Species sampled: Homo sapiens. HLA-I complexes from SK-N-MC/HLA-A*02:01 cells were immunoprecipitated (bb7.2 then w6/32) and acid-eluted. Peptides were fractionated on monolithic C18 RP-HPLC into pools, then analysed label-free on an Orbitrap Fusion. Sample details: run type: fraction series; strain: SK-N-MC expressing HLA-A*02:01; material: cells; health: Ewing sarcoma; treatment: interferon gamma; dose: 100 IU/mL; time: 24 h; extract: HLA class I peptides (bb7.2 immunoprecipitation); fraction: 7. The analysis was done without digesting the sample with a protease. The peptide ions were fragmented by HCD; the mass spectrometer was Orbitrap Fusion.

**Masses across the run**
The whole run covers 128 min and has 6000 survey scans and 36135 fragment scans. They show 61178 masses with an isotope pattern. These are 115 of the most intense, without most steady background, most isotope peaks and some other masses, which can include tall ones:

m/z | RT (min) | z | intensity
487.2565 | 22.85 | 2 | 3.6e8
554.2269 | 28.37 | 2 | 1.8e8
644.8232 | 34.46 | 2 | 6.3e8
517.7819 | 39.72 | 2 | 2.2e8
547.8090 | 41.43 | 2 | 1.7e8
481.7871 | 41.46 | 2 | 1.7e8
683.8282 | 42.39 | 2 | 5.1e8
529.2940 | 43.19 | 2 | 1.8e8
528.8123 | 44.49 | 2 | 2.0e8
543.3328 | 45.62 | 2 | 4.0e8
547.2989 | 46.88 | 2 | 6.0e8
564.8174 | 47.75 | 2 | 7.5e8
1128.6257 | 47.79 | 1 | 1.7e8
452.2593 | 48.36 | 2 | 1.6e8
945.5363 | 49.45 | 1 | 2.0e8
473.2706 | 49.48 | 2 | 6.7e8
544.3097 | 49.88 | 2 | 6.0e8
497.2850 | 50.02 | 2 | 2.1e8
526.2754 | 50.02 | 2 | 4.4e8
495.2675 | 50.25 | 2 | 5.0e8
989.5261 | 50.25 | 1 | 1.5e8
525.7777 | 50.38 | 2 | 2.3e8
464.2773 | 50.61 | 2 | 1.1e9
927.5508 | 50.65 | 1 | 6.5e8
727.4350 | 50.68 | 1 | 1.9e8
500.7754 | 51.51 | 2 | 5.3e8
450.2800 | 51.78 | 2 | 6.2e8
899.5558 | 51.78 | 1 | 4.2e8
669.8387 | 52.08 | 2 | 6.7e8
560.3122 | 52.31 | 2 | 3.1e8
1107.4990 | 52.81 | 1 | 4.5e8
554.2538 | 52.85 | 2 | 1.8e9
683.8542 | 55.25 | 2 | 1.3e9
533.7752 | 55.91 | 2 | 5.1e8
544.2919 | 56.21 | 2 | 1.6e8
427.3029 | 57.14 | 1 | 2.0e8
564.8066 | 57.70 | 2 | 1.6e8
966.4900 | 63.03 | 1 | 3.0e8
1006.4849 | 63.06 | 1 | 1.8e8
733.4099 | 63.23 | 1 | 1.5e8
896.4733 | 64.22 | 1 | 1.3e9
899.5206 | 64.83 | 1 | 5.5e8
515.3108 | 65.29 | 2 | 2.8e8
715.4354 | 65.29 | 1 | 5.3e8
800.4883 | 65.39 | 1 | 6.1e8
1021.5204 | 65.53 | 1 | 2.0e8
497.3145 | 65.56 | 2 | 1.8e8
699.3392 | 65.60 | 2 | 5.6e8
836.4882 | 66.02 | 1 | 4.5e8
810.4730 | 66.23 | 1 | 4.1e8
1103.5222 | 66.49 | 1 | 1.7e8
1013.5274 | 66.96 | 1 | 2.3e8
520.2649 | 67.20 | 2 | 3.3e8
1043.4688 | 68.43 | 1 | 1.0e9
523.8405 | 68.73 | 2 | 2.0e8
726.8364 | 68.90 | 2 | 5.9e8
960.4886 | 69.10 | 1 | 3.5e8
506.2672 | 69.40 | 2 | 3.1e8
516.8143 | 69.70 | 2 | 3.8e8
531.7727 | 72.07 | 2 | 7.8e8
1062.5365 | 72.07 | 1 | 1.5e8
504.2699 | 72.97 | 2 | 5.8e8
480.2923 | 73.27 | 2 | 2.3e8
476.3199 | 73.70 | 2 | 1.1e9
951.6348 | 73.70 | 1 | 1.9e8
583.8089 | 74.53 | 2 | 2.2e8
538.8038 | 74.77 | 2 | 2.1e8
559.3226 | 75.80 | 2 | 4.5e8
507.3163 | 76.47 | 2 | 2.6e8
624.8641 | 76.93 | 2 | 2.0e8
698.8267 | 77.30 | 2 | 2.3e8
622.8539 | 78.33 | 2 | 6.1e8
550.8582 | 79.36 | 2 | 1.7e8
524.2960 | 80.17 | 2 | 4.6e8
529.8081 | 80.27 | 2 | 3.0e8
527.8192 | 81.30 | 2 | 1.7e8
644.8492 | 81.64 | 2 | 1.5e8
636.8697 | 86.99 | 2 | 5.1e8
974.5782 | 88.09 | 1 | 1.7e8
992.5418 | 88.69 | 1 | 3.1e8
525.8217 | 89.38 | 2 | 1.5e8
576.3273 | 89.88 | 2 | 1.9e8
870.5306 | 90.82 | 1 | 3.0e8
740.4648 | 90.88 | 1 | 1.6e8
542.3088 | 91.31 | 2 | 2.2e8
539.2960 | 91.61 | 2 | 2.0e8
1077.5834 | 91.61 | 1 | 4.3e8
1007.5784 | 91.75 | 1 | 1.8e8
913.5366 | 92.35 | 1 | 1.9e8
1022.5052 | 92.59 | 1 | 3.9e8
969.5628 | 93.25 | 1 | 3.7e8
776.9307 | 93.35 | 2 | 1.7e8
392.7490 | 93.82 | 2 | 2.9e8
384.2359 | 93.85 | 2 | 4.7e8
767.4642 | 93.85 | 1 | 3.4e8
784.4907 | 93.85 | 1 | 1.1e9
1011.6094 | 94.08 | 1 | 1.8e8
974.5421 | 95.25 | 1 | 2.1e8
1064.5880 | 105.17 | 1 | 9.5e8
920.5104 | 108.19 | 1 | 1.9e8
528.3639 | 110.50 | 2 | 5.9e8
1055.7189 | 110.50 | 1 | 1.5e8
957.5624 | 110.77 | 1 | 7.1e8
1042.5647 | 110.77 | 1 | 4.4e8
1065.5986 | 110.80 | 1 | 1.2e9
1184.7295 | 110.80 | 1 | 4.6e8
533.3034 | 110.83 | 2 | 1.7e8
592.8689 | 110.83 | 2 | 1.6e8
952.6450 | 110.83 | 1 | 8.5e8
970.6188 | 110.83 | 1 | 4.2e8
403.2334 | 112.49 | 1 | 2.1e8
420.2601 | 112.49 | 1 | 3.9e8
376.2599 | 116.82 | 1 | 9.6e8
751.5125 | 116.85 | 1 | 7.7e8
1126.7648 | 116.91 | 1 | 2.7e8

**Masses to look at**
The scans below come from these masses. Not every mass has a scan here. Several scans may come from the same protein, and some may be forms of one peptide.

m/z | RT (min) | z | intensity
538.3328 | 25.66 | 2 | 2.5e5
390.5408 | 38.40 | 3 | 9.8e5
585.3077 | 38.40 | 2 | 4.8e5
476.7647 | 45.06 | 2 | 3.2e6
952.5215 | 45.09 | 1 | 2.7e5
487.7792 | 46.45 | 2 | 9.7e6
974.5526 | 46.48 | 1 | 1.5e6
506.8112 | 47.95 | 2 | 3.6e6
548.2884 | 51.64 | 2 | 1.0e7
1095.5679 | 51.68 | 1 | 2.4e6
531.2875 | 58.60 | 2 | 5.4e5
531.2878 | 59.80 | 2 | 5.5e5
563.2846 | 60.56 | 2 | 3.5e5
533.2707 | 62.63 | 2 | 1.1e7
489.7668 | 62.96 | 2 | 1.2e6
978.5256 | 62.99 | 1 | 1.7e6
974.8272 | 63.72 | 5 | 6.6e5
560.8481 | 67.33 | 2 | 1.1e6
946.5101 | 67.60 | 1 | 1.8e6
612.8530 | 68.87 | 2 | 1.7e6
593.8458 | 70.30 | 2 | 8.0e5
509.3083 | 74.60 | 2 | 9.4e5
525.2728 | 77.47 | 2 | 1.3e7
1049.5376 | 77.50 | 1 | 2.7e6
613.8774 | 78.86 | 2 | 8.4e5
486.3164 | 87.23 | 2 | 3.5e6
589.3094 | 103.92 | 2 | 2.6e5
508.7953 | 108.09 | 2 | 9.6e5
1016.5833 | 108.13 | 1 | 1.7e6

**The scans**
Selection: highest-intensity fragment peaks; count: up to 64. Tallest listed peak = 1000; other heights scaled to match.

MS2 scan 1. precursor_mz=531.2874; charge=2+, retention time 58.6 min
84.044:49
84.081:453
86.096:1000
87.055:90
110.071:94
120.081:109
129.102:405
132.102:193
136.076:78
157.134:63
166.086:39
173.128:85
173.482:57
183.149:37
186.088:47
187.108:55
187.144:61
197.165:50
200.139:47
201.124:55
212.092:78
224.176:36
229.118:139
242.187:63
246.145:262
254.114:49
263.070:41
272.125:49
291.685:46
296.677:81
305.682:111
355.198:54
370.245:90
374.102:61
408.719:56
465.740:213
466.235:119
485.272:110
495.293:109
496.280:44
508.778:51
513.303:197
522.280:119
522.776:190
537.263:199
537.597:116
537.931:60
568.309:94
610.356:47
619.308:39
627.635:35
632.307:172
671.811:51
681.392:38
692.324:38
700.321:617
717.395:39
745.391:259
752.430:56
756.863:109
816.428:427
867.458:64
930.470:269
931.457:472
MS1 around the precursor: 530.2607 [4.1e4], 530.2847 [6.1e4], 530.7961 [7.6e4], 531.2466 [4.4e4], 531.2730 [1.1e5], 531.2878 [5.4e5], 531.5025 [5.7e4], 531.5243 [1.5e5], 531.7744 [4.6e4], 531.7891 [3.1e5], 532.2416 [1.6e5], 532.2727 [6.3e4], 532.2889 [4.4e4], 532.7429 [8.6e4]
Candidate: KLQDM[Oxidation]LANL
P(correct): 99%
Interpreted peaks: [(132.102, "y1"), (246.145, "y2"), (692.324, "y6"), (242.187, "b2"), (370.245, "b3"), (485.272, "b4"), (632.307, "b5"), (745.391, "b6"), (816.428, "b7"), (408.719, "b7^2"), (930.470, "b8"), (465.740, "b8^2"), (229.118, "y2-NH3"), (513.303, "y5-CH4SO"), (224.176, "b2-H2O"), (568.309, "b5-CH4SO"), (681.392, "b6-CH4SO"), (752.430, "b7-CH4SO"), (717.395, "a6"), (522.280, "prec-H2O^2"), (522.776, "prec-NH3^2"), (186.088, "int AN"), (263.070, "int DM[Oxidation]"), (84.044, "Q-NH3 immonium"), (84.081, "K-NH3 immonium"), (86.096, "L/I immonium"), (87.055, "N immonium")]

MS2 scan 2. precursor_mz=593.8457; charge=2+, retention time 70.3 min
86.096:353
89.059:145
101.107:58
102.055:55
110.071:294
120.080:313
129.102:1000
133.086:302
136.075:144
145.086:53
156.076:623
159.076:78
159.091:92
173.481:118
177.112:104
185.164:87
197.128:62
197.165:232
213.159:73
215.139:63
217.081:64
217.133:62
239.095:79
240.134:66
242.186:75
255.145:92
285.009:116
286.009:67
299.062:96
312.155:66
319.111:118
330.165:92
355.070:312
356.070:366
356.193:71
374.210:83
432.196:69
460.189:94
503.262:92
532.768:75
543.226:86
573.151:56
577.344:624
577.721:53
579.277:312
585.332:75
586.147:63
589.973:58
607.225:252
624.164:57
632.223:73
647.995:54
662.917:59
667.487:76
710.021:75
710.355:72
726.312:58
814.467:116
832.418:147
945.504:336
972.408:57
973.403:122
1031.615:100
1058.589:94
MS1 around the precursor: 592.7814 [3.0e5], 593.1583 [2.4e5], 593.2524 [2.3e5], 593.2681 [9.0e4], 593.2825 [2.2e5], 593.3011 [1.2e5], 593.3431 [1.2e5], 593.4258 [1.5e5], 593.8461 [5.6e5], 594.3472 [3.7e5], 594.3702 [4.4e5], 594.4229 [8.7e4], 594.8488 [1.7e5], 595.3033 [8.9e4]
Candidate: KILSELFTVH
P(correct): 99%
Interpreted peaks: [(156.076, "y1"), (255.145, "y2"), (356.193, "y3"), (503.262, "y4"), (832.418, "y7"), (945.504, "y8"), (1058.589, "y9"), (242.186, "b2"), (1031.615, "b9"), (814.467, "b7-NH3"), (101.107, "a1"), (585.332, "prec-NH3^2"), (312.155, "int LSE-H2O"), (330.165, "int LSE"), (86.096, "L/I immonium"), (102.055, "E immonium"), (110.071, "H immonium"), (120.080, "F immonium")]

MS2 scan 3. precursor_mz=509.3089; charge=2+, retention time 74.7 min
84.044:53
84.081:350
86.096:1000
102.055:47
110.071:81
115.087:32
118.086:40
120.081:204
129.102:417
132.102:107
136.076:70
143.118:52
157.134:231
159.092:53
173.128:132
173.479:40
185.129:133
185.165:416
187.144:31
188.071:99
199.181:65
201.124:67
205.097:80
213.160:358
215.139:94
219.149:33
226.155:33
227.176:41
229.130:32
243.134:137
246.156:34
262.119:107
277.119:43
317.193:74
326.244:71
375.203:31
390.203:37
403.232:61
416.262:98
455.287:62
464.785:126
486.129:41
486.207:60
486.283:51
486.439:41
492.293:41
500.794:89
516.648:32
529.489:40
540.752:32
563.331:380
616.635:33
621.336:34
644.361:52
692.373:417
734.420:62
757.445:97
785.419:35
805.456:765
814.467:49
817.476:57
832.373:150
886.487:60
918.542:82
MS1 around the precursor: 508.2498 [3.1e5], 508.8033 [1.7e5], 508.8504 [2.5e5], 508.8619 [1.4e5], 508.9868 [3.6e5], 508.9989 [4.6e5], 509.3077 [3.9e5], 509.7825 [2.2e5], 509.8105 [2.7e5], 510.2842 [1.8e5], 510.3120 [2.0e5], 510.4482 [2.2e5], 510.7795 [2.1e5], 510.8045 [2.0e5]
Candidate: VLLEFVARA
P(correct): 99%
Interpreted peaks: [(246.156, "y2"), (317.193, "y3"), (416.262, "y4"), (563.331, "y5"), (692.373, "y6"), (805.456, "y7"), (403.232, "y7^2"), (918.542, "y8"), (213.160, "b2"), (326.244, "b3"), (455.287, "b4"), (464.785, "b8^2"), (229.130, "y2-NH3"), (185.165, "a2"), (500.794, "prec-NH3^2"), (199.181, "int LL-CO"), (215.139, "int LE-CO"), (227.176, "int LL"), (243.134, "int LE"), (277.119, "int EF"), (390.203, "int LEF"), (84.044, "E-H2O immonium"), (86.096, "L/I immonium"), (102.055, "E immonium"), (120.081, "F immonium")]

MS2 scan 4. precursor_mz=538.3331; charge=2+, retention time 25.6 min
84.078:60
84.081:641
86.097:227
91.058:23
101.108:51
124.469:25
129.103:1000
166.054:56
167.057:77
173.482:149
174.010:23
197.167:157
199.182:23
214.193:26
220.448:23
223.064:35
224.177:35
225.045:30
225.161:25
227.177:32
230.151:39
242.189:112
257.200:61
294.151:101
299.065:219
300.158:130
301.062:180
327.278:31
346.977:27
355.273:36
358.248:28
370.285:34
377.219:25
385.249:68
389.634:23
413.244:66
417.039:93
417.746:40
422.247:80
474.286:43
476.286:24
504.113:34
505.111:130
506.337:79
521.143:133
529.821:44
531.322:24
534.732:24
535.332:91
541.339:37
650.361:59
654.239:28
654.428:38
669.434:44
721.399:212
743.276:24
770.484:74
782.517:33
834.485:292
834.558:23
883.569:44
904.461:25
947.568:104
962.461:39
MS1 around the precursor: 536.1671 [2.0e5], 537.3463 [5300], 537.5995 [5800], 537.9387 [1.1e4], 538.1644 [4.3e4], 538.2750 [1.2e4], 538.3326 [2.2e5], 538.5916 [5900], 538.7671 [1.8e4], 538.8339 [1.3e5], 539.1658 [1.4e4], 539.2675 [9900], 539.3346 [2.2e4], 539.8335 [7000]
Candidate: KIIADIKKM[Oxidation]
P(correct): 99%
Interpreted peaks: [(166.054, "y1"), (294.151, "y2"), (422.247, "y3"), (535.332, "y4"), (650.361, "y5"), (721.399, "y6"), (834.485, "y7"), (417.746, "y7^2"), (947.568, "y8"), (474.286, "y8^2"), (242.189, "b2"), (355.273, "b3"), (541.339, "b5"), (654.428, "b6"), (782.517, "b7"), (230.151, "y2-CH4SO"), (358.248, "y3-CH4SO"), (770.484, "y7-CH4SO"), (883.569, "y8-CH4SO"), (224.177, "b2-H2O"), (225.161, "b2-NH3"), (101.108, "a1"), (214.193, "a2"), (327.278, "a3"), (506.337, "prec-CH4SO^2"), (529.821, "prec-NH3^2"), (300.158, "int IAD"), (370.285, "int IKK"), (413.244, "int IIAD"), (84.081, "K-NH3 immonium"), (86.097, "L/I immonium")]

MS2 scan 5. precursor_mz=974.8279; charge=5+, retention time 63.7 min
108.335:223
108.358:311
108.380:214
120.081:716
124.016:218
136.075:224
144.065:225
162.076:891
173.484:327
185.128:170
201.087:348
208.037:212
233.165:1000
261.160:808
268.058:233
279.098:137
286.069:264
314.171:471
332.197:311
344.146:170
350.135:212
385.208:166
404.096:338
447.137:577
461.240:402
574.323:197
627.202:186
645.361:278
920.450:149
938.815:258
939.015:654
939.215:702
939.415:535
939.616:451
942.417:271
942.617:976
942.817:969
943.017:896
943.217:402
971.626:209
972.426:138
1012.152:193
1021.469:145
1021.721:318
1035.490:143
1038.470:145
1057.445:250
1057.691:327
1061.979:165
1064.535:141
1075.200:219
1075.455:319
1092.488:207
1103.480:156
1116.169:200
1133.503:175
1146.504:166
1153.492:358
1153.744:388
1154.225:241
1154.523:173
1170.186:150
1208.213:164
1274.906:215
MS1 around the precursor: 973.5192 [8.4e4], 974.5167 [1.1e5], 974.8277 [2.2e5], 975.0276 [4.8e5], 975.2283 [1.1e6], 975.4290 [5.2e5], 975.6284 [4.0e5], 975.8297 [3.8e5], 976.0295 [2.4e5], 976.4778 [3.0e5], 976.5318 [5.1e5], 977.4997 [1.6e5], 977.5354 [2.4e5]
Candidate: no peptide assigned

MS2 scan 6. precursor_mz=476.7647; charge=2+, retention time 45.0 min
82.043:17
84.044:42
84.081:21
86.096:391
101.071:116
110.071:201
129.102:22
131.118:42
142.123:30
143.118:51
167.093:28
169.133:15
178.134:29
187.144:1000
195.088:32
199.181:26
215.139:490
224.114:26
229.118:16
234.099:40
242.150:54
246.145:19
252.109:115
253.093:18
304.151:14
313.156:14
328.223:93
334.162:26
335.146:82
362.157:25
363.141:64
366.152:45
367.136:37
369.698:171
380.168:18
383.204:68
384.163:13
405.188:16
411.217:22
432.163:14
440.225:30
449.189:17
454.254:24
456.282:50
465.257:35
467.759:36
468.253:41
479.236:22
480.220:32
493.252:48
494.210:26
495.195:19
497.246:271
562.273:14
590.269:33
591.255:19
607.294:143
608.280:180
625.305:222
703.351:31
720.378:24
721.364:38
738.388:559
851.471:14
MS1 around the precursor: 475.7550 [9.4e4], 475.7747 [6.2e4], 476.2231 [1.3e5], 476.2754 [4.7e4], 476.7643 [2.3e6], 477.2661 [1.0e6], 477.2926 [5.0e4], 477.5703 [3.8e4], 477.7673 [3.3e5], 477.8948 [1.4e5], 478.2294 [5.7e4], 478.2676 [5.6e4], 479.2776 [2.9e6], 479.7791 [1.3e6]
Candidate: TLLQGGHNL
P(correct): 99%
Interpreted peaks: [(246.145, "y2"), (383.204, "y3"), (440.225, "y4"), (497.246, "y5"), (625.305, "y6"), (313.156, "y6^2"), (738.388, "y7"), (369.698, "y7^2"), (851.471, "y8"), (215.139, "b2"), (328.223, "b3"), (456.282, "b4"), (411.217, "b8^2"), (229.118, "y2-NH3"), (480.220, "y5-NH3"), (608.280, "y6-NH3"), (721.364, "y7-NH3"), (187.144, "a2"), (467.759, "prec-H2O^2"), (468.253, "prec-NH3^2"), (167.093, "int GH-CO"), (195.088, "int GH"), (224.114, "int HN-CO"), (242.150, "int LQ"), (252.109, "int HN"), (366.152, "int GGHN"), (380.168, "int QGGH"), (84.044, "Q-NH3 immonium"), (86.096, "L/I immonium"), (101.071, "Q immonium"), (110.071, "H immonium")]

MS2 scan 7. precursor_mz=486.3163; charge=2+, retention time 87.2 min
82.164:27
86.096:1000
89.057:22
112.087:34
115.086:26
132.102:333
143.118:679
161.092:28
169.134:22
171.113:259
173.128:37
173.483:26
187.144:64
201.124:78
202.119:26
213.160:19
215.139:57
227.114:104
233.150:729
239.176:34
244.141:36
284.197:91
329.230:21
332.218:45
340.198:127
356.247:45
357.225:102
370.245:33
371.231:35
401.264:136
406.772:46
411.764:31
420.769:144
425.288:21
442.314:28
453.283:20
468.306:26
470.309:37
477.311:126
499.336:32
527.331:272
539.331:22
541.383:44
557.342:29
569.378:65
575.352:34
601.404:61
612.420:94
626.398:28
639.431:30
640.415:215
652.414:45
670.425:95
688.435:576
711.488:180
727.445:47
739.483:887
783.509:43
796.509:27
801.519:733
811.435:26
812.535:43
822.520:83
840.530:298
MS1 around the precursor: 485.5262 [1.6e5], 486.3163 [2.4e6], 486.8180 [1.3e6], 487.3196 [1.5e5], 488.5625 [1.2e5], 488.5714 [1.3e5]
Candidate: GLLSRIVTL
P(correct): 99%
Interpreted peaks: [(132.102, "y1"), (233.150, "y2"), (332.218, "y3"), (601.404, "y5"), (688.435, "y6"), (801.519, "y7"), (401.264, "y7^2"), (171.113, "b2"), (284.197, "b3"), (371.231, "b4"), (527.331, "b5"), (640.415, "b6"), (739.483, "b7"), (370.245, "b7^2"), (840.530, "b8"), (420.769, "b8^2"), (215.139, "y2-H2O"), (670.425, "y6-H2O"), (783.509, "y7-H2O"), (822.520, "b8-H2O"), (411.764, "b8-H2O^2"), (143.118, "a2"), (499.336, "a5"), (612.420, "a6"), (711.488, "a7"), (812.535, "a8"), (477.311, "prec-H2O^2"), (173.128, "int LS-CO"), (201.124, "int LS"), (213.160, "int IV"), (244.141, "int SR"), (357.225, "int LSR"), (470.309, "int LLSR"), (86.096, "L/I immonium"), (112.087, "R-NH3 immonium")]

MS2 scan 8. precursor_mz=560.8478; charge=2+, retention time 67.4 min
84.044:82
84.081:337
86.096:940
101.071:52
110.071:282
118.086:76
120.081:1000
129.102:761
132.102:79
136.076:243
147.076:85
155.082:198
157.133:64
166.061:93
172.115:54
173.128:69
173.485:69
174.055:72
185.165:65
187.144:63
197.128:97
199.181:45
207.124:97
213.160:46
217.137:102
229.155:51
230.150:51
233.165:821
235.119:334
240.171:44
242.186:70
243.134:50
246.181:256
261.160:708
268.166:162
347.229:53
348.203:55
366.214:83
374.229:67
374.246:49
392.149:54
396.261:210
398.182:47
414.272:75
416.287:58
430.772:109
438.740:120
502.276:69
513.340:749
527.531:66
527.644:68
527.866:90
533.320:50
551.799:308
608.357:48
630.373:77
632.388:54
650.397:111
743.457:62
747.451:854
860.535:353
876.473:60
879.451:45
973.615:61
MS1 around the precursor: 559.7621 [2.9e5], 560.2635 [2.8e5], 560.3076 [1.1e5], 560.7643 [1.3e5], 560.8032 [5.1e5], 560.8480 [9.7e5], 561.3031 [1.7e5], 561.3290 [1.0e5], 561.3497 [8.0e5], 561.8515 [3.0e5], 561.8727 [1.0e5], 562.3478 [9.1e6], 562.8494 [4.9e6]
Candidate: FLLPHPGLKV
P(correct): 99%
Interpreted peaks: [(118.086, "y1"), (246.181, "y2"), (416.287, "y4"), (513.340, "y5"), (650.397, "y6"), (747.451, "y7"), (374.229, "y7^2"), (860.535, "y8"), (430.772, "y8^2"), (973.615, "y9"), (261.160, "b2"), (374.246, "b3"), (608.357, "b5"), (229.155, "y2-NH3"), (233.165, "a2"), (155.082, "int PG"), (207.124, "int PH-CO"), (235.119, "int PH"), (242.186, "int LK"), (268.166, "int PGL"), (348.203, "int LPH"), (396.261, "int PGLK"), (502.276, "int PHPGL"), (630.373, "int PHPGLK"), (84.081, "K-NH3 immonium"), (86.096, "L/I immonium"), (110.071, "H immonium"), (120.081, "F immonium")]

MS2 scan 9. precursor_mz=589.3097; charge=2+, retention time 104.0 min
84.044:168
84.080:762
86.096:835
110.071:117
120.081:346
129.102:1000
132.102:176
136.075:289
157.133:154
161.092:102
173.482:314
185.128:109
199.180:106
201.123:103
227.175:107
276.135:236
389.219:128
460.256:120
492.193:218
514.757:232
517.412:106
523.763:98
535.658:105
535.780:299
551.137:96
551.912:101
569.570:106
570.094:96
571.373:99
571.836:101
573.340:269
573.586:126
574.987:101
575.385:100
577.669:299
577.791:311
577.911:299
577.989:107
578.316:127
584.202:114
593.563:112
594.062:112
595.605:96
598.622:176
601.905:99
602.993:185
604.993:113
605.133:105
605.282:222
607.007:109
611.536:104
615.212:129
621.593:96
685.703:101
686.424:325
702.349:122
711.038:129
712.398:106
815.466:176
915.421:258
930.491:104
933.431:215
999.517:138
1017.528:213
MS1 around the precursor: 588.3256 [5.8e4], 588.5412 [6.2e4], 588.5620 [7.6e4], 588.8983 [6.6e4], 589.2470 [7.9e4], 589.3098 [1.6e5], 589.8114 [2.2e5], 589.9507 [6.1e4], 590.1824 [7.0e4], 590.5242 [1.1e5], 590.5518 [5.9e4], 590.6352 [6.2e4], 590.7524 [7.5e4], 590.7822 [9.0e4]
Candidate: ALFQLLEDSAA
P(correct): 99%
Interpreted peaks: [(161.092, "y2"), (492.193, "y5"), (605.282, "y6"), (185.128, "b2"), (460.256, "b4"), (573.340, "b5"), (686.424, "b6"), (815.466, "b7"), (930.491, "b8"), (1017.528, "b9"), (999.517, "b9-H2O"), (157.133, "a2"), (389.219, "int LFQ"), (84.044, "E-H2O immonium"), (86.096, "L/I immonium"), (120.081, "F immonium")]

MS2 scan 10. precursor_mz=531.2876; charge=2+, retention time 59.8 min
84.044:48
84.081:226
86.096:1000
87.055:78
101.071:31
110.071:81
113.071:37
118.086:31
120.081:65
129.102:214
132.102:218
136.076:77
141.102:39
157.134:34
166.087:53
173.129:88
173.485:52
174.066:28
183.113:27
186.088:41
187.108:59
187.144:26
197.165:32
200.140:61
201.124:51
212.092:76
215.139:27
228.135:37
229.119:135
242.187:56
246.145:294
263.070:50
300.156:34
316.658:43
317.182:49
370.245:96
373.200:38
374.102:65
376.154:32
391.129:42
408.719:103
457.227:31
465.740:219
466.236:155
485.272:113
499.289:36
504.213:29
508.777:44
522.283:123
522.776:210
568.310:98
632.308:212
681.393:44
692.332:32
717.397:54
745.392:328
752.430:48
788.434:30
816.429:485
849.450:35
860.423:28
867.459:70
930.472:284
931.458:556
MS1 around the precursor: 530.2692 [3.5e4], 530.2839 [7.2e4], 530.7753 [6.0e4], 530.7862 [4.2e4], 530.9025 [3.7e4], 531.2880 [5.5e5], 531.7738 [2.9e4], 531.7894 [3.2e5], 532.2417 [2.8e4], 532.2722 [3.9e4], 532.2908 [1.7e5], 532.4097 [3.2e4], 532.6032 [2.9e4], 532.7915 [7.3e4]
The same precursor as scan 1. Shared peaks include scan 1's b6, b7, b7^2, b8, b8^2, y1, y2 and y6.
Candidate: KLQDM[Oxidation]LANL
P(correct): 99%
Interpreted peaks: [(132.102, "y1"), (246.145, "y2"), (317.182, "y3"), (692.332, "y6"), (242.187, "b2"), (370.245, "b3"), (485.272, "b4"), (632.308, "b5"), (316.658, "b5^2"), (745.392, "b6"), (373.200, "b6^2"), (816.429, "b7"), (408.719, "b7^2"), (930.472, "b8"), (465.740, "b8^2"), (228.135, "y2-H2O"), (229.119, "y2-NH3"), (300.156, "y3-NH3"), (568.310, "b5-CH4SO"), (681.393, "b6-CH4SO"), (752.430, "b7-CH4SO"), (457.227, "b8-NH3^2"), (717.397, "a6"), (788.434, "a7"), (499.289, "prec-CH4SO^2"), (522.283, "prec-H2O^2"), (522.776, "prec-NH3^2"), (186.088, "int AN"), (263.070, "int DM[Oxidation]"), (376.154, "int DM[Oxidation]L"), (391.129, "int QDM[Oxidation]"), (504.213, "int LQDM[Oxidation]"), (84.044, "Q-NH3 immonium"), (84.081, "K-NH3 immonium"), (86.096, "L/I immonium"), (87.055, "N immonium"), (101.071, "Q immonium")]

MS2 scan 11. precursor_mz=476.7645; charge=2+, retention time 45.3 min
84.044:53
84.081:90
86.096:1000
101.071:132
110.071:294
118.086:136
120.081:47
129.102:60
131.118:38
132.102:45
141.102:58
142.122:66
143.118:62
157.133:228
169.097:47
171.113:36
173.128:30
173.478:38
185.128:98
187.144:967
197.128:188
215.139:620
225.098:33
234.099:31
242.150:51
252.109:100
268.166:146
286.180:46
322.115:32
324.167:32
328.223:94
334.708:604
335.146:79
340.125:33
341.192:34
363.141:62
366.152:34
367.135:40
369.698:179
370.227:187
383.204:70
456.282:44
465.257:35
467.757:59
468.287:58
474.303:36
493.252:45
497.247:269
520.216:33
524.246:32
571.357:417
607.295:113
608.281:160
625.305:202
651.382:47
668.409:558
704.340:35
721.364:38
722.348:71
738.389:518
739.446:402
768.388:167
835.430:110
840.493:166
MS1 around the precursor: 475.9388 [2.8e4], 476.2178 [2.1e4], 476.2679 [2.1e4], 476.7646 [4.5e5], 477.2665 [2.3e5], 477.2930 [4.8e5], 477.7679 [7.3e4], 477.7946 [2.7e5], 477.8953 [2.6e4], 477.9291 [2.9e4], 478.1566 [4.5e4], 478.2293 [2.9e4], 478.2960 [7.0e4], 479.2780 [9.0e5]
The same precursor as scan 6 and at about the same time. Shared peaks include scan 6's b2, b3, b4, y3, y5, y6, y7 and y7^2.
Candidate: TLLQGGHNL
P(correct): 98%
Interpreted peaks: [(132.102, "y1"), (383.204, "y3"), (497.247, "y5"), (625.305, "y6"), (738.389, "y7"), (369.698, "y7^2"), (215.139, "b2"), (328.223, "b3"), (456.282, "b4"), (608.281, "y6-NH3"), (721.364, "y7-NH3"), (197.128, "b2-H2O"), (187.144, "a2"), (467.757, "prec-H2O^2"), (242.150, "int LQ"), (252.109, "int HN"), (366.152, "int GGHN"), (84.044, "Q-NH3 immonium"), (86.096, "L/I immonium"), (101.071, "Q immonium"), (110.071, "H immonium")]
Likely also present: ALDSHPTIV, 2+, precursor 476.76. Ions: y1 118.086, b2 185.128, b5 524.246, b7 722.348, y7 768.388, b8 835.430

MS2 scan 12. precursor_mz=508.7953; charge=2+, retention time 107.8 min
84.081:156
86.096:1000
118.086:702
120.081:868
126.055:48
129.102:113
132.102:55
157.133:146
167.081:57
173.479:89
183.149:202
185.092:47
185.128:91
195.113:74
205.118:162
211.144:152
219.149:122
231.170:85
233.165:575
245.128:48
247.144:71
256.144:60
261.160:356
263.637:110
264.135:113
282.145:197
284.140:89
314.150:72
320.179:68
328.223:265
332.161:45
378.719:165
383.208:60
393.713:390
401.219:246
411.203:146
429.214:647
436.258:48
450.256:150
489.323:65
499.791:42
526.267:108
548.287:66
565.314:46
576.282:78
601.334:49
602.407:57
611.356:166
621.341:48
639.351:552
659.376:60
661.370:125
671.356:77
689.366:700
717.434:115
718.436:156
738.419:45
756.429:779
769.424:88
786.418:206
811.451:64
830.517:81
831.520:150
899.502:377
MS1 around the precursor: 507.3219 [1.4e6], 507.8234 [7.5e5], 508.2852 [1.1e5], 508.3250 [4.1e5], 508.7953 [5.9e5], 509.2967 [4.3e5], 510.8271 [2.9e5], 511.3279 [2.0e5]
Candidate: FLPPSFPIV
P(correct): 99%
Interpreted peaks: [(118.086, "y1"), (231.170, "y2"), (328.223, "y3"), (659.376, "y6"), (756.429, "y7"), (261.160, "b2"), (689.366, "b6"), (786.418, "b7"), (899.502, "b8"), (738.419, "y7-H2O"), (671.356, "b6-H2O"), (233.165, "a2"), (661.370, "a6"), (499.791, "prec-H2O^2"), (167.081, "int PS-H2O"), (183.149, "int LP-CO"), (185.092, "int PS"), (195.113, "int PP"), (211.144, "int LP"), (245.128, "int FP"), (264.135, "int PPS-H2O"), (282.145, "int PPS"), (314.150, "int PSF-H2O"), (332.161, "int PSF"), (429.214, "int PPSF"), (526.267, "int PPSFP"), (639.351, "int PPSFPI"), (86.096, "L/I immonium"), (120.081, "F immonium")]

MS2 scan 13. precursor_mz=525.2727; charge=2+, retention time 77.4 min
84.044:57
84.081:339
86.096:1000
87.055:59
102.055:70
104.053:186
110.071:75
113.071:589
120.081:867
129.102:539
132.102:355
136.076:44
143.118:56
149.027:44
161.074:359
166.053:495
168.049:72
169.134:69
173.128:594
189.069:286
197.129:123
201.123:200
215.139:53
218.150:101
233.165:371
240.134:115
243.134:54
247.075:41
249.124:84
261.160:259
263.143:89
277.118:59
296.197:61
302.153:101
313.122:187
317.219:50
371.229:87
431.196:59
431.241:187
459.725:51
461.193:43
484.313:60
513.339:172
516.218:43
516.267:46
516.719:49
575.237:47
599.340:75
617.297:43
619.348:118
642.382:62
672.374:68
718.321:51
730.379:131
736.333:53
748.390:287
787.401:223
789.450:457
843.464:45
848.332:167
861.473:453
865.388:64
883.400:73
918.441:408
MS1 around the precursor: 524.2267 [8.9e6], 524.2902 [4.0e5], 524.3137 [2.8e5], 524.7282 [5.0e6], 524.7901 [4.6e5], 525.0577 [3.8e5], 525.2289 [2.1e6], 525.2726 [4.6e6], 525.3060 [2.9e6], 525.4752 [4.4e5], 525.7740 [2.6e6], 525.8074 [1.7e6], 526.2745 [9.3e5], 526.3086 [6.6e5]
Candidate: GMLEKIDMI
P(correct): 99%
Interpreted peaks: [(132.102, "y1"), (263.143, "y2"), (619.348, "y5"), (748.390, "y6"), (861.473, "y7"), (431.241, "y7^2"), (189.069, "b2"), (302.153, "b3"), (431.196, "b4"), (672.374, "b6"), (787.401, "b7"), (918.441, "b8"), (459.725, "b8^2"), (730.379, "y6-H2O"), (843.464, "y7-H2O"), (161.074, "a2"), (516.267, "prec-H2O^2"), (371.229, "int LEK"), (484.313, "int LEKI"), (84.044, "E-H2O immonium"), (84.081, "K-NH3 immonium"), (86.096, "L/I immonium"), (102.055, "E immonium"), (104.053, "M immonium")]
Likely also present: FLFEPVVKA, 2+, precursor 525.31. Ions: y2 218.150, b2 261.160, y3 317.219, y5 513.339, y6 642.382, y7 789.450

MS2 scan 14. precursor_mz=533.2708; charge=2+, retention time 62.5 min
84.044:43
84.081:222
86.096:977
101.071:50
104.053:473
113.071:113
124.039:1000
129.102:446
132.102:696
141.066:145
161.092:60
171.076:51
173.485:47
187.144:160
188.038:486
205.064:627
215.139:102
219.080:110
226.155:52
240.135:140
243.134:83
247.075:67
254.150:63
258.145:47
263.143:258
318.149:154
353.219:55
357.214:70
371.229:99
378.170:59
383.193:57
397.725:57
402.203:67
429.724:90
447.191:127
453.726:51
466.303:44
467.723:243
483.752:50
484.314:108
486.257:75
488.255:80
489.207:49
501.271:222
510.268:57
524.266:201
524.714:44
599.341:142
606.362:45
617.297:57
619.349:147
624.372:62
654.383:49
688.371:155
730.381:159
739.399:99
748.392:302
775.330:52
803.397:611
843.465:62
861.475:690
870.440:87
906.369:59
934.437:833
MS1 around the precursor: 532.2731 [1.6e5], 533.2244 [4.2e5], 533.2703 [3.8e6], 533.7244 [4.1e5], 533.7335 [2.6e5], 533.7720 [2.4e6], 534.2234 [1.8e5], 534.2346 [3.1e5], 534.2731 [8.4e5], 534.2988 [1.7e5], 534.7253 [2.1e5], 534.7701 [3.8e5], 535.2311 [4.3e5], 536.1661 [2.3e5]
Compared with scan 13, the neutral mass is about 16.00 Da heavier. Shared peaks include scan 13's y1, y2, y5, y6 and y7. Moved by the same mass: scan 13's b2 to 205.064, b3 to 318.149, b4 to 447.191, b6 to 688.371, b7 to 803.397.
Candidate: GM[Oxidation]LEKIDMI
P(correct): 99%
Interpreted peaks: [(132.102, "y1"), (263.143, "y2"), (378.170, "y3"), (619.349, "y5"), (748.392, "y6"), (861.475, "y7"), (205.064, "b2"), (318.149, "b3"), (447.191, "b4"), (688.371, "b6"), (803.397, "b7"), (402.203, "b7^2"), (934.437, "b8"), (467.723, "b8^2"), (730.381, "y6-H2O"), (843.465, "y7-H2O"), (141.066, "b2-CH4SO"), (254.150, "b3-CH4SO"), (383.193, "b4-CH4SO"), (624.372, "b6-CH4SO"), (739.399, "b7-CH4SO"), (870.440, "b8-CH4SO"), (501.271, "prec-CH4SO^2"), (524.266, "prec-H2O^2"), (215.139, "int LE-CO"), (219.080, "int DM-CO"), (240.135, "int EK-H2O"), (243.134, "int LE"), (247.075, "int DM"), (258.145, "int EK"), (353.219, "int LEK-H2O"), (357.214, "int KID"), (371.229, "int LEK"), (484.314, "int LEKI"), (486.257, "int EKID"), (488.255, "int KIDM"), (84.044, "E-H2O immonium"), (84.081, "K-NH3 immonium"), (86.096, "L/I immonium"), (104.053, "M immonium")]

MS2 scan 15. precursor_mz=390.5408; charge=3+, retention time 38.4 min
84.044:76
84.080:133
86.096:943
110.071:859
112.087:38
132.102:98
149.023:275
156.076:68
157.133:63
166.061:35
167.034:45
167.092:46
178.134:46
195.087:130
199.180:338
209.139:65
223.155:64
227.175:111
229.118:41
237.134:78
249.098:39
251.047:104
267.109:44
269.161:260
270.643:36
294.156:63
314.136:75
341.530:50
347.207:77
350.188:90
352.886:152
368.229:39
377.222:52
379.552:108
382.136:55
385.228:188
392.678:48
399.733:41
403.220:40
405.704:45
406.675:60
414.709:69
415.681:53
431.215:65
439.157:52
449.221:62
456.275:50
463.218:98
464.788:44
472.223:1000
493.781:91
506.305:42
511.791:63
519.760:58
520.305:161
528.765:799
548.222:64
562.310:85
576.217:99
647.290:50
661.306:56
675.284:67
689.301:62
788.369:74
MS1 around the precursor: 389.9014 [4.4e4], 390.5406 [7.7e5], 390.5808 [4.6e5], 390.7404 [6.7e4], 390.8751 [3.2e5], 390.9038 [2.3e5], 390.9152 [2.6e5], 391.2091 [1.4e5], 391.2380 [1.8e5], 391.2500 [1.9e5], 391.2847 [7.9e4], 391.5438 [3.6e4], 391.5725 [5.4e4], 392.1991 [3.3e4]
Candidate: LLDEHGHVHI
P(correct): 99%
Interpreted peaks: [(132.102, "y1"), (269.161, "y2"), (368.229, "y3"), (562.310, "y5"), (350.188, "y6^2"), (414.709, "y7^2"), (472.223, "y8^2"), (528.765, "y9^2"), (227.175, "b2"), (519.760, "b9^2"), (405.704, "y7-H2O^2"), (463.218, "y8-H2O^2"), (199.180, "a2"), (167.092, "int HG-CO"), (195.087, "int HG"), (209.139, "int HV-CO"), (229.118, "int LD"), (237.134, "int HV"), (249.098, "int EH-H2O"), (267.109, "int EH"), (294.156, "int GHV"), (382.136, "int DEH"), (431.215, "int HGHV"), (439.157, "int DEHG"), (84.044, "E-H2O immonium"), (86.096, "L/I immonium"), (110.071, "H immonium")]

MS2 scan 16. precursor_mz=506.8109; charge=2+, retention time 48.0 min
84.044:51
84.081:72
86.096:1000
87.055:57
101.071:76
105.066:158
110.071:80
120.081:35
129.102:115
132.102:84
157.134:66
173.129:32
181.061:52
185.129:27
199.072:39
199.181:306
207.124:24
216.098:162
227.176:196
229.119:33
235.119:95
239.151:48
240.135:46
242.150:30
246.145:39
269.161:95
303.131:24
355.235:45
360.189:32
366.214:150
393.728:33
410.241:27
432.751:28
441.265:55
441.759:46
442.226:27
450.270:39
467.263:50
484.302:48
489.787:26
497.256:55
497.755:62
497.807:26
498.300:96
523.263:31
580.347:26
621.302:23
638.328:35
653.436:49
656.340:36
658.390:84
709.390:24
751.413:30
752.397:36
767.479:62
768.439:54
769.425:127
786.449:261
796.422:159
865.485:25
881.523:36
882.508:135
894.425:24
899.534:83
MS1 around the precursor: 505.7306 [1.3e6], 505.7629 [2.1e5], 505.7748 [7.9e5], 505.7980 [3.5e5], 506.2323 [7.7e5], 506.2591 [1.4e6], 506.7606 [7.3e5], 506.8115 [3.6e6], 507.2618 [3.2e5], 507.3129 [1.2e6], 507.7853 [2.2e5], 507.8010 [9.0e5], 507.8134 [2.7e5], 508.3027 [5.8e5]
Candidate: ILQKGLNNL
P(correct): 99%
Interpreted peaks: [(132.102, "y1"), (246.145, "y2"), (360.189, "y3"), (658.390, "y6"), (786.449, "y7"), (393.728, "y7^2"), (899.534, "y8"), (450.270, "y8^2"), (227.176, "b2"), (355.235, "b3"), (653.436, "b6"), (767.479, "b7"), (881.523, "b8"), (441.265, "b8^2"), (229.119, "y2-NH3"), (769.425, "y7-NH3"), (882.508, "y8-NH3"), (441.759, "y8-NH3^2"), (432.751, "b8-NH3^2"), (199.181, "a2"), (497.807, "prec-H2O^2"), (498.300, "prec-NH3^2"), (242.150, "int LQ"), (84.044, "Q-NH3 immonium"), (84.081, "K-NH3 immonium"), (86.096, "L/I immonium"), (87.055, "N immonium"), (101.071, "Q immonium")]

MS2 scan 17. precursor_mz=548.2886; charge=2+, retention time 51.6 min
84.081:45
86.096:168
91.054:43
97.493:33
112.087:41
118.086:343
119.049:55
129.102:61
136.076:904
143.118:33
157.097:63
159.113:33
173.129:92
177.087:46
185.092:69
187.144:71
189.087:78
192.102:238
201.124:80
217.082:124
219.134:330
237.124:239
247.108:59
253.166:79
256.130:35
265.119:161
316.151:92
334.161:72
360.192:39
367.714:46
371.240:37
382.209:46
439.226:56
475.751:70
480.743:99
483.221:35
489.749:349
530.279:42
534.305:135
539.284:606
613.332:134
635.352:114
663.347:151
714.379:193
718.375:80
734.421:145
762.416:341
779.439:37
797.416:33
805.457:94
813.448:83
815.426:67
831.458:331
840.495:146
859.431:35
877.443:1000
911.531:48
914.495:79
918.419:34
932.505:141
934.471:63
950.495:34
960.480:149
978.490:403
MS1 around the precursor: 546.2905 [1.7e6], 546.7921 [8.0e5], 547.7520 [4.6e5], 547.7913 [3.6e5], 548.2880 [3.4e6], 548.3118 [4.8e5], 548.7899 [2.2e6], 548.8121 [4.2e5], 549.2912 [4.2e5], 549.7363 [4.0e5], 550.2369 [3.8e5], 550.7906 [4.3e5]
Candidate: YTLREVDTV
P(correct): 99%
Interpreted peaks: [(118.086, "y1"), (219.134, "y2"), (334.161, "y3"), (718.375, "y6"), (831.458, "y7"), (932.505, "y8"), (265.119, "b2"), (534.305, "b4"), (663.347, "b5"), (762.416, "b6"), (877.443, "b7"), (439.226, "b7^2"), (978.490, "b8"), (489.749, "b8^2"), (201.124, "y2-H2O"), (316.151, "y3-H2O"), (813.448, "y7-H2O"), (914.495, "y8-H2O"), (247.108, "b2-H2O"), (360.192, "b3-H2O"), (859.431, "b7-H2O"), (960.480, "b8-H2O"), (480.743, "b8-H2O^2"), (237.124, "a2"), (635.352, "a5"), (734.421, "a6"), (950.495, "a8"), (539.284, "prec-H2O^2"), (189.087, "int DT-CO"), (217.082, "int DT"), (371.240, "int TLR"), (86.096, "L/I immonium"), (112.087, "R-NH3 immonium"), (136.076, "Y immonium")]

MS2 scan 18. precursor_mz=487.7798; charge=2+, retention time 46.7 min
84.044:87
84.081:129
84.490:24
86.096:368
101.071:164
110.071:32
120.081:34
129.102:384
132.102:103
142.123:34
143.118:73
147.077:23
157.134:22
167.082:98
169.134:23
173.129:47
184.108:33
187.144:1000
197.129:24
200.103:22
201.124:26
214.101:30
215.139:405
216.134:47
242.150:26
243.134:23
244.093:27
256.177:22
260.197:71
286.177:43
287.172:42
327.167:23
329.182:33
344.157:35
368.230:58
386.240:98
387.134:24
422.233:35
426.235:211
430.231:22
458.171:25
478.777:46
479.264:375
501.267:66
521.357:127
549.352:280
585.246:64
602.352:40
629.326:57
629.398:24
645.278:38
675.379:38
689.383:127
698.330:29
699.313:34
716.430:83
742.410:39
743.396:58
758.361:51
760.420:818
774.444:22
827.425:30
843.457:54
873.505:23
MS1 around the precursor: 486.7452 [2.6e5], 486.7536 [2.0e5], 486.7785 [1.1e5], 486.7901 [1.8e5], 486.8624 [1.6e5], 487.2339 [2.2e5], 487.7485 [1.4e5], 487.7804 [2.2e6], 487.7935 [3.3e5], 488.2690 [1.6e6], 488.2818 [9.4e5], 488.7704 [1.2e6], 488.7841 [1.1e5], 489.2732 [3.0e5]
Candidate: TLASKVDQL
P(correct): 99%
Interpreted peaks: [(132.102, "y1"), (602.352, "y5"), (689.383, "y6"), (760.420, "y7"), (873.505, "y8"), (215.139, "b2"), (286.177, "b3"), (843.457, "b8"), (422.233, "b8^2"), (243.134, "y2-NH3"), (742.410, "y7-H2O"), (743.396, "y7-NH3"), (197.129, "b2-H2O"), (242.150, "b5-H2O^2"), (187.144, "a2"), (478.777, "prec-H2O^2"), (479.264, "prec-NH3^2"), (216.134, "int SK"), (244.093, "int DQ"), (287.172, "int ASK"), (386.240, "int ASKV"), (430.231, "int SKVD"), (84.044, "Q-NH3 immonium"), (84.081, "K-NH3 immonium"), (86.096, "L/I immonium"), (101.071, "Q immonium")]

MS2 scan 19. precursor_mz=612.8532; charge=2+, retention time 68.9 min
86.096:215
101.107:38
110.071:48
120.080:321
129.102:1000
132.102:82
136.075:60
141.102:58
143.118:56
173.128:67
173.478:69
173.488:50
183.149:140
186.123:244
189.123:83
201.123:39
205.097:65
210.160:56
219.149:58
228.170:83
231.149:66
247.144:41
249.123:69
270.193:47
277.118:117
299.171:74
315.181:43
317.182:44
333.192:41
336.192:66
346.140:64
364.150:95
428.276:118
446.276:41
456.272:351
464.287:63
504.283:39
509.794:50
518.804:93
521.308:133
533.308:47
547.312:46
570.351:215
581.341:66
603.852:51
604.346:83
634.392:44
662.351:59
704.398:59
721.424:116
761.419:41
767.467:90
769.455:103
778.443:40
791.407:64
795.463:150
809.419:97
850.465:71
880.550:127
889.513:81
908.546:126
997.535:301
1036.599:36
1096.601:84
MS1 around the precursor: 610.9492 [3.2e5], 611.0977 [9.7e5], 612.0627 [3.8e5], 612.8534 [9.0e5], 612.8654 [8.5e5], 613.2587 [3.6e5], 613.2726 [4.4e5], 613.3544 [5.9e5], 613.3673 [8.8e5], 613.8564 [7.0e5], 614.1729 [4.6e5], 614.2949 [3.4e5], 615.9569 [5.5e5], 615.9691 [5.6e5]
Candidate: KVFESIGKFGL
P(correct): 99%
Interpreted peaks: [(132.102, "y1"), (189.123, "y2"), (336.192, "y3"), (464.287, "y4"), (521.308, "y5"), (634.392, "y6"), (721.424, "y7"), (850.465, "y8"), (997.535, "y9"), (1096.601, "y10"), (228.170, "b2"), (504.283, "b4"), (704.398, "b6"), (761.419, "b7"), (889.513, "b8"), (446.276, "y4-H2O"), (210.160, "b2-H2O"), (509.794, "b9-H2O^2"), (101.107, "a1"), (603.852, "prec-H2O^2"), (333.192, "int GKF"), (346.140, "int FES-H2O"), (364.150, "int FES"), (86.096, "L/I immonium"), (120.080, "F immonium")]

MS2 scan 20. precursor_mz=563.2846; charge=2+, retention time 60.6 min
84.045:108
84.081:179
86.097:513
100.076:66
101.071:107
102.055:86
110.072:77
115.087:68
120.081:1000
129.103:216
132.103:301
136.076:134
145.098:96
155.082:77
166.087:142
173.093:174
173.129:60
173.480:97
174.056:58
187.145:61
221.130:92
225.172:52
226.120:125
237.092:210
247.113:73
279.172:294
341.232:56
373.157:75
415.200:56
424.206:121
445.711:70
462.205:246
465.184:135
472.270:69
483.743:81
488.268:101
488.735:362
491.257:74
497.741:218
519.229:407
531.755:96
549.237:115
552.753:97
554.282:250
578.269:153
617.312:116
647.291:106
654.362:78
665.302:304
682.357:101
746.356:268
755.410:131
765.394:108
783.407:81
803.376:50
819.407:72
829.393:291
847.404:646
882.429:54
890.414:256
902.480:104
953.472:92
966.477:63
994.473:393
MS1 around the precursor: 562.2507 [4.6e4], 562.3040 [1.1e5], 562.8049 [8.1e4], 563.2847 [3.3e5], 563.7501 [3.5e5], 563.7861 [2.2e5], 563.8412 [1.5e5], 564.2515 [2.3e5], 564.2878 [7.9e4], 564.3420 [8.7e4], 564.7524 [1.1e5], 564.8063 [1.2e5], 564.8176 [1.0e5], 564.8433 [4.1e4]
Candidate: RLAM[Oxidation]EETFL
P(correct): 99%
Interpreted peaks: [(132.103, "y1"), (279.172, "y2"), (341.232, "b3"), (488.268, "b4"), (617.312, "b5"), (746.356, "b6"), (847.404, "b7"), (424.206, "b7^2"), (994.473, "b8"), (497.741, "b8^2"), (491.257, "y4-H2O"), (682.357, "b6-CH4SO"), (783.407, "b7-CH4SO"), (829.393, "b7-H2O"), (415.200, "b7-H2O^2"), (488.735, "b8-H2O^2"), (819.407, "a7"), (966.477, "a8"), (554.282, "prec-H2O^2"), (84.045, "E-H2O immonium"), (86.097, "L/I immonium"), (102.055, "E immonium"), (120.081, "F immonium")]

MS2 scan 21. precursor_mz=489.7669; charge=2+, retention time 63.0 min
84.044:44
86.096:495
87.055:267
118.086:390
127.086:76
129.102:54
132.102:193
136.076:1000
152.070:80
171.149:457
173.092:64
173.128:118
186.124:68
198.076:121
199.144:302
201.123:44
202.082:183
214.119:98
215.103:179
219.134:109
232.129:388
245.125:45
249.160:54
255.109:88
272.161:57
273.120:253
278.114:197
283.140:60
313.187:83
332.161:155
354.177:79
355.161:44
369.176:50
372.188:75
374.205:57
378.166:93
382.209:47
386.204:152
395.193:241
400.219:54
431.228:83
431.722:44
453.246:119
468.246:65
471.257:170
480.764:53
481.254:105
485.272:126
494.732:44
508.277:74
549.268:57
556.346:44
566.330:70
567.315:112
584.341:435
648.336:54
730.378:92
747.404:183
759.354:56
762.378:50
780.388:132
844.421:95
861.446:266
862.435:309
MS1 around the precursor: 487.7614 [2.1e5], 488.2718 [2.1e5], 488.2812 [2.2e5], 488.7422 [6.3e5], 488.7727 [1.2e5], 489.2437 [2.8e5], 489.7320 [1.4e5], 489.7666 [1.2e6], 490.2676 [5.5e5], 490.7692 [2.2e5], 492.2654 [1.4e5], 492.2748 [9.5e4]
Candidate: VVNSALYNV
P(correct): 99%
Interpreted peaks: [(118.086, "y1"), (232.129, "y2"), (395.193, "y3"), (508.277, "y4"), (780.388, "y7"), (199.144, "b2"), (313.187, "b3"), (400.219, "b4"), (471.257, "b5"), (584.341, "b6"), (747.404, "b7"), (861.446, "b8"), (214.119, "y2-H2O"), (215.103, "y2-NH3"), (378.166, "y3-NH3"), (648.336, "y6-H2O"), (762.378, "y7-H2O"), (862.435, "y8-NH3"), (382.209, "b4-H2O"), (453.246, "b5-H2O"), (566.330, "b6-H2O"), (567.315, "b6-NH3"), (730.378, "b7-NH3"), (844.421, "b8-NH3"), (171.149, "a2"), (556.346, "a6"), (480.764, "prec-H2O^2"), (481.254, "prec-NH3^2"), (202.082, "int NS"), (255.109, "int NSA-H2O"), (272.161, "int SAL"), (273.120, "int NSA"), (278.114, "int YN"), (372.188, "int VNSA"), (386.204, "int NSAL"), (86.096, "L/I immonium"), (87.055, "N immonium"), (136.076, "Y immonium")]

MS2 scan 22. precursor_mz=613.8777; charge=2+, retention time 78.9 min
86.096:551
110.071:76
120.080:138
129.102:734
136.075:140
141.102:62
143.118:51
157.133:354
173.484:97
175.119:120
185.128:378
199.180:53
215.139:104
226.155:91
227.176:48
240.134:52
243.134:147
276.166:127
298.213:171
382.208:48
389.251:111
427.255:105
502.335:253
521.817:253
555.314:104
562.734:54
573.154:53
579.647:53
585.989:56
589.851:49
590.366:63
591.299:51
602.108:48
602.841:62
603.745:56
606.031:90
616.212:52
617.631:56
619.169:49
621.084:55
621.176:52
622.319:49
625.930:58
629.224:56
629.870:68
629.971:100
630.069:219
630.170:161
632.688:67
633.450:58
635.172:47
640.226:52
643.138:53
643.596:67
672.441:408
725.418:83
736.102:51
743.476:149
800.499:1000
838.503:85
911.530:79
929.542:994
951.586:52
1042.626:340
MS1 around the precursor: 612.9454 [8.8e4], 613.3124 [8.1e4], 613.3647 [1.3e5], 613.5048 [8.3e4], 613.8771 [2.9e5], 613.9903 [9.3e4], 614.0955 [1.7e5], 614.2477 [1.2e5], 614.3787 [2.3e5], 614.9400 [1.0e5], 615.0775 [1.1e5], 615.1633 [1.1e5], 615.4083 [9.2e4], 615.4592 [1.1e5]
Candidate: ALIEGAGILLTR
P(correct): 99%
Interpreted peaks: [(175.119, "y1"), (276.166, "y2"), (389.251, "y3"), (502.335, "y4"), (672.441, "y6"), (743.476, "y7"), (800.499, "y8"), (929.542, "y9"), (1042.626, "y10"), (521.817, "y10^2"), (185.128, "b2"), (298.213, "b3"), (427.255, "b4"), (555.314, "b6"), (725.418, "b8"), (838.503, "b9"), (951.586, "b10"), (911.530, "y9-H2O"), (157.133, "a2"), (199.180, "int LI-CO"), (215.139, "int LT"), (227.176, "int LI"), (243.134, "int IE"), (86.096, "L/I immonium")]

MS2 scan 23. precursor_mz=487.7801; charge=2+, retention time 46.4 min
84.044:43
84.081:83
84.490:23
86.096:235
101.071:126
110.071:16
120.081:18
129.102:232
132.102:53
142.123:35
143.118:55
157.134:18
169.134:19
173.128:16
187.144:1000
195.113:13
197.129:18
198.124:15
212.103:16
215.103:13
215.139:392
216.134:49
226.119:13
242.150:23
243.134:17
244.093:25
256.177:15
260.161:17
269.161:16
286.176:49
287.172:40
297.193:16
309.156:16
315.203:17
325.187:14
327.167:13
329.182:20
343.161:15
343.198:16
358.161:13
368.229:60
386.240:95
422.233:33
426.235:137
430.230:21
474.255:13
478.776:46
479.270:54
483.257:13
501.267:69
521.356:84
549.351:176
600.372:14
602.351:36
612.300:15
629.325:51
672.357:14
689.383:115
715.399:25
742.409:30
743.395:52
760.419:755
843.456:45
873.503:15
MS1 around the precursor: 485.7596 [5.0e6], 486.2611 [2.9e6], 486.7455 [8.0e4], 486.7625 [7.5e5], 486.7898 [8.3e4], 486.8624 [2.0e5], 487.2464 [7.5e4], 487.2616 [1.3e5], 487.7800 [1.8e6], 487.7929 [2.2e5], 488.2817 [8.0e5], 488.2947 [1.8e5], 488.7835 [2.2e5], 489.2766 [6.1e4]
The same precursor as scan 18 and at about the same time. Recurring here: that scan's b3, b8, b8^2, y1, y5, y6, y7 and y8.
Candidate: TLASKVDQL
P(correct): 99%
Interpreted peaks: [(132.102, "y1"), (260.161, "y2"), (474.255, "y4"), (602.351, "y5"), (689.383, "y6"), (760.419, "y7"), (873.503, "y8"), (215.139, "b2"), (286.176, "b3"), (600.372, "b6"), (715.399, "b7"), (843.456, "b8"), (422.233, "b8^2"), (243.134, "y2-NH3"), (358.161, "y3-NH3"), (672.357, "y6-NH3"), (742.409, "y7-H2O"), (743.395, "y7-NH3"), (197.129, "b2-H2O"), (242.150, "b5-H2O^2"), (187.144, "a2"), (478.776, "prec-H2O^2"), (479.270, "prec-NH3^2"), (198.124, "int SK-H2O"), (215.103, "int VD"), (216.134, "int SK"), (244.093, "int DQ"), (269.161, "int ASK-H2O"), (287.172, "int ASK"), (297.193, "int SKV-H2O"), (315.203, "int SKV"), (343.161, "int VDQ"), (343.198, "int KVD"), (386.240, "int ASKV"), (430.230, "int SKVD"), (84.044, "Q-NH3 immonium"), (84.081, "K-NH3 immonium"), (86.096, "L/I immonium"), (101.071, "Q immonium")]

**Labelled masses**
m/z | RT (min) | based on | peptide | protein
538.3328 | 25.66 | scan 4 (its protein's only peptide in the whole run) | KIIADIKKM[Oxidation] | CHMP2A (rests on one peptide)
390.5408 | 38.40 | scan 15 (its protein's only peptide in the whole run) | LLDEHGHVHI | STK32A (or a close relative) (rests on one peptide)
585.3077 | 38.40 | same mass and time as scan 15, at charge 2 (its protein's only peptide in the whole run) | LLDEHGHVHI | STK32A (or a close relative) (rests on one peptide)
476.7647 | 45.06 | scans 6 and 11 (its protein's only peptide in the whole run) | TLLQGGHNL | ZNF184 (rests on one peptide)
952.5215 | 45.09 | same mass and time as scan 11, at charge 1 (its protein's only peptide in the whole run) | TLLQGGHNL | ZNF184 (rests on one peptide)
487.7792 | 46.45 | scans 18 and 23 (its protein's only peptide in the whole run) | TLASKVDQL | SIPA1L1 (rests on one peptide)
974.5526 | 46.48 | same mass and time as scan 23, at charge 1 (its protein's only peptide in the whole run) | TLASKVDQL | SIPA1L1 (rests on one peptide)
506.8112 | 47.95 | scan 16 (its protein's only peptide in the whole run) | ILQKGLNNL | CUL4B (rests on one peptide)
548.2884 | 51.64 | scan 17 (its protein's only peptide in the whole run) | YTLREVDTV | NUDT1 (rests on one peptide)
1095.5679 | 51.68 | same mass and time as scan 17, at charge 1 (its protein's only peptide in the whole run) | YTLREVDTV | NUDT1 (rests on one peptide)
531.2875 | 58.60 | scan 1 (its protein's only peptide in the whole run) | KLQDM[Oxidation]LANL | STRN (rests on one peptide)
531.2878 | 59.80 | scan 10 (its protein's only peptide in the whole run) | KLQDM[Oxidation]LANL | STRN (rests on one peptide)
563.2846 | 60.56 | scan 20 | RLAM[Oxidation]EETFL | ATL1
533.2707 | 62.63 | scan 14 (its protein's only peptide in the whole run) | GM[Oxidation]LEKIDMI | RBM12 (rests on one peptide)
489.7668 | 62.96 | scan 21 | VVNSALYNV | PHB1
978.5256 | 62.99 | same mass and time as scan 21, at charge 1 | VVNSALYNV | PHB1
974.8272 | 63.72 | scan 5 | unlabelled | -
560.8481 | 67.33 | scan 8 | FLLPHPGLKV | ATL1 (or a close relative)
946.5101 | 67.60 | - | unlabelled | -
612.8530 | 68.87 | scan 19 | KVFESIGKFGL | PHB1
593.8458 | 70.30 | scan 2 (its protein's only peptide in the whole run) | KILSELFTVH | G2E3 (rests on one peptide)
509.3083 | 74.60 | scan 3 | VLLEFVARA | TPGS1
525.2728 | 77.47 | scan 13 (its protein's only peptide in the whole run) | GMLEKIDMI | RBM12 (rests on one peptide)
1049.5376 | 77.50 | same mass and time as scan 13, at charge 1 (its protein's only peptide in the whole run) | GMLEKIDMI | RBM12 (rests on one peptide)
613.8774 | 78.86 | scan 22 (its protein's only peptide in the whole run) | ALIEGAGILLTR | TIMM17A (rests on one peptide)
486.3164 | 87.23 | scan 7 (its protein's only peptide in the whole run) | GLLSRIVTL | DHX37 (rests on one peptide)
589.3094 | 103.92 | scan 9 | ALFQLLEDSAA | TPGS1
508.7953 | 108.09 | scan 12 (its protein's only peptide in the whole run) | FLPPSFPIV | RNPEPL1 (rests on one peptide)
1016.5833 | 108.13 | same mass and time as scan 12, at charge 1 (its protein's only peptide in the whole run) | FLPPSFPIV | RNPEPL1 (rests on one peptide)

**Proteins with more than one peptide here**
- Scans 3 and 9: 2 peptides of Tubulin polyglutamylase complex subunit 1 (TPGS1, Q6ZTW0). These scans cover residues 190-198 and 200-210 of its 290 residues.
- Scans 8 and 20: 2 peptides of Atlastin-1 (ATL1, Q8WXF7). These scans cover residues 198-206 and 267-276 of its 558 residues. 1 of the peptides could also come from a close relative.
- Scans 19 and 21: 2 peptides of Prohibitin 1 (PHB1, P35232). These scans cover residues 4-14 and 22-30 of its 272 residues.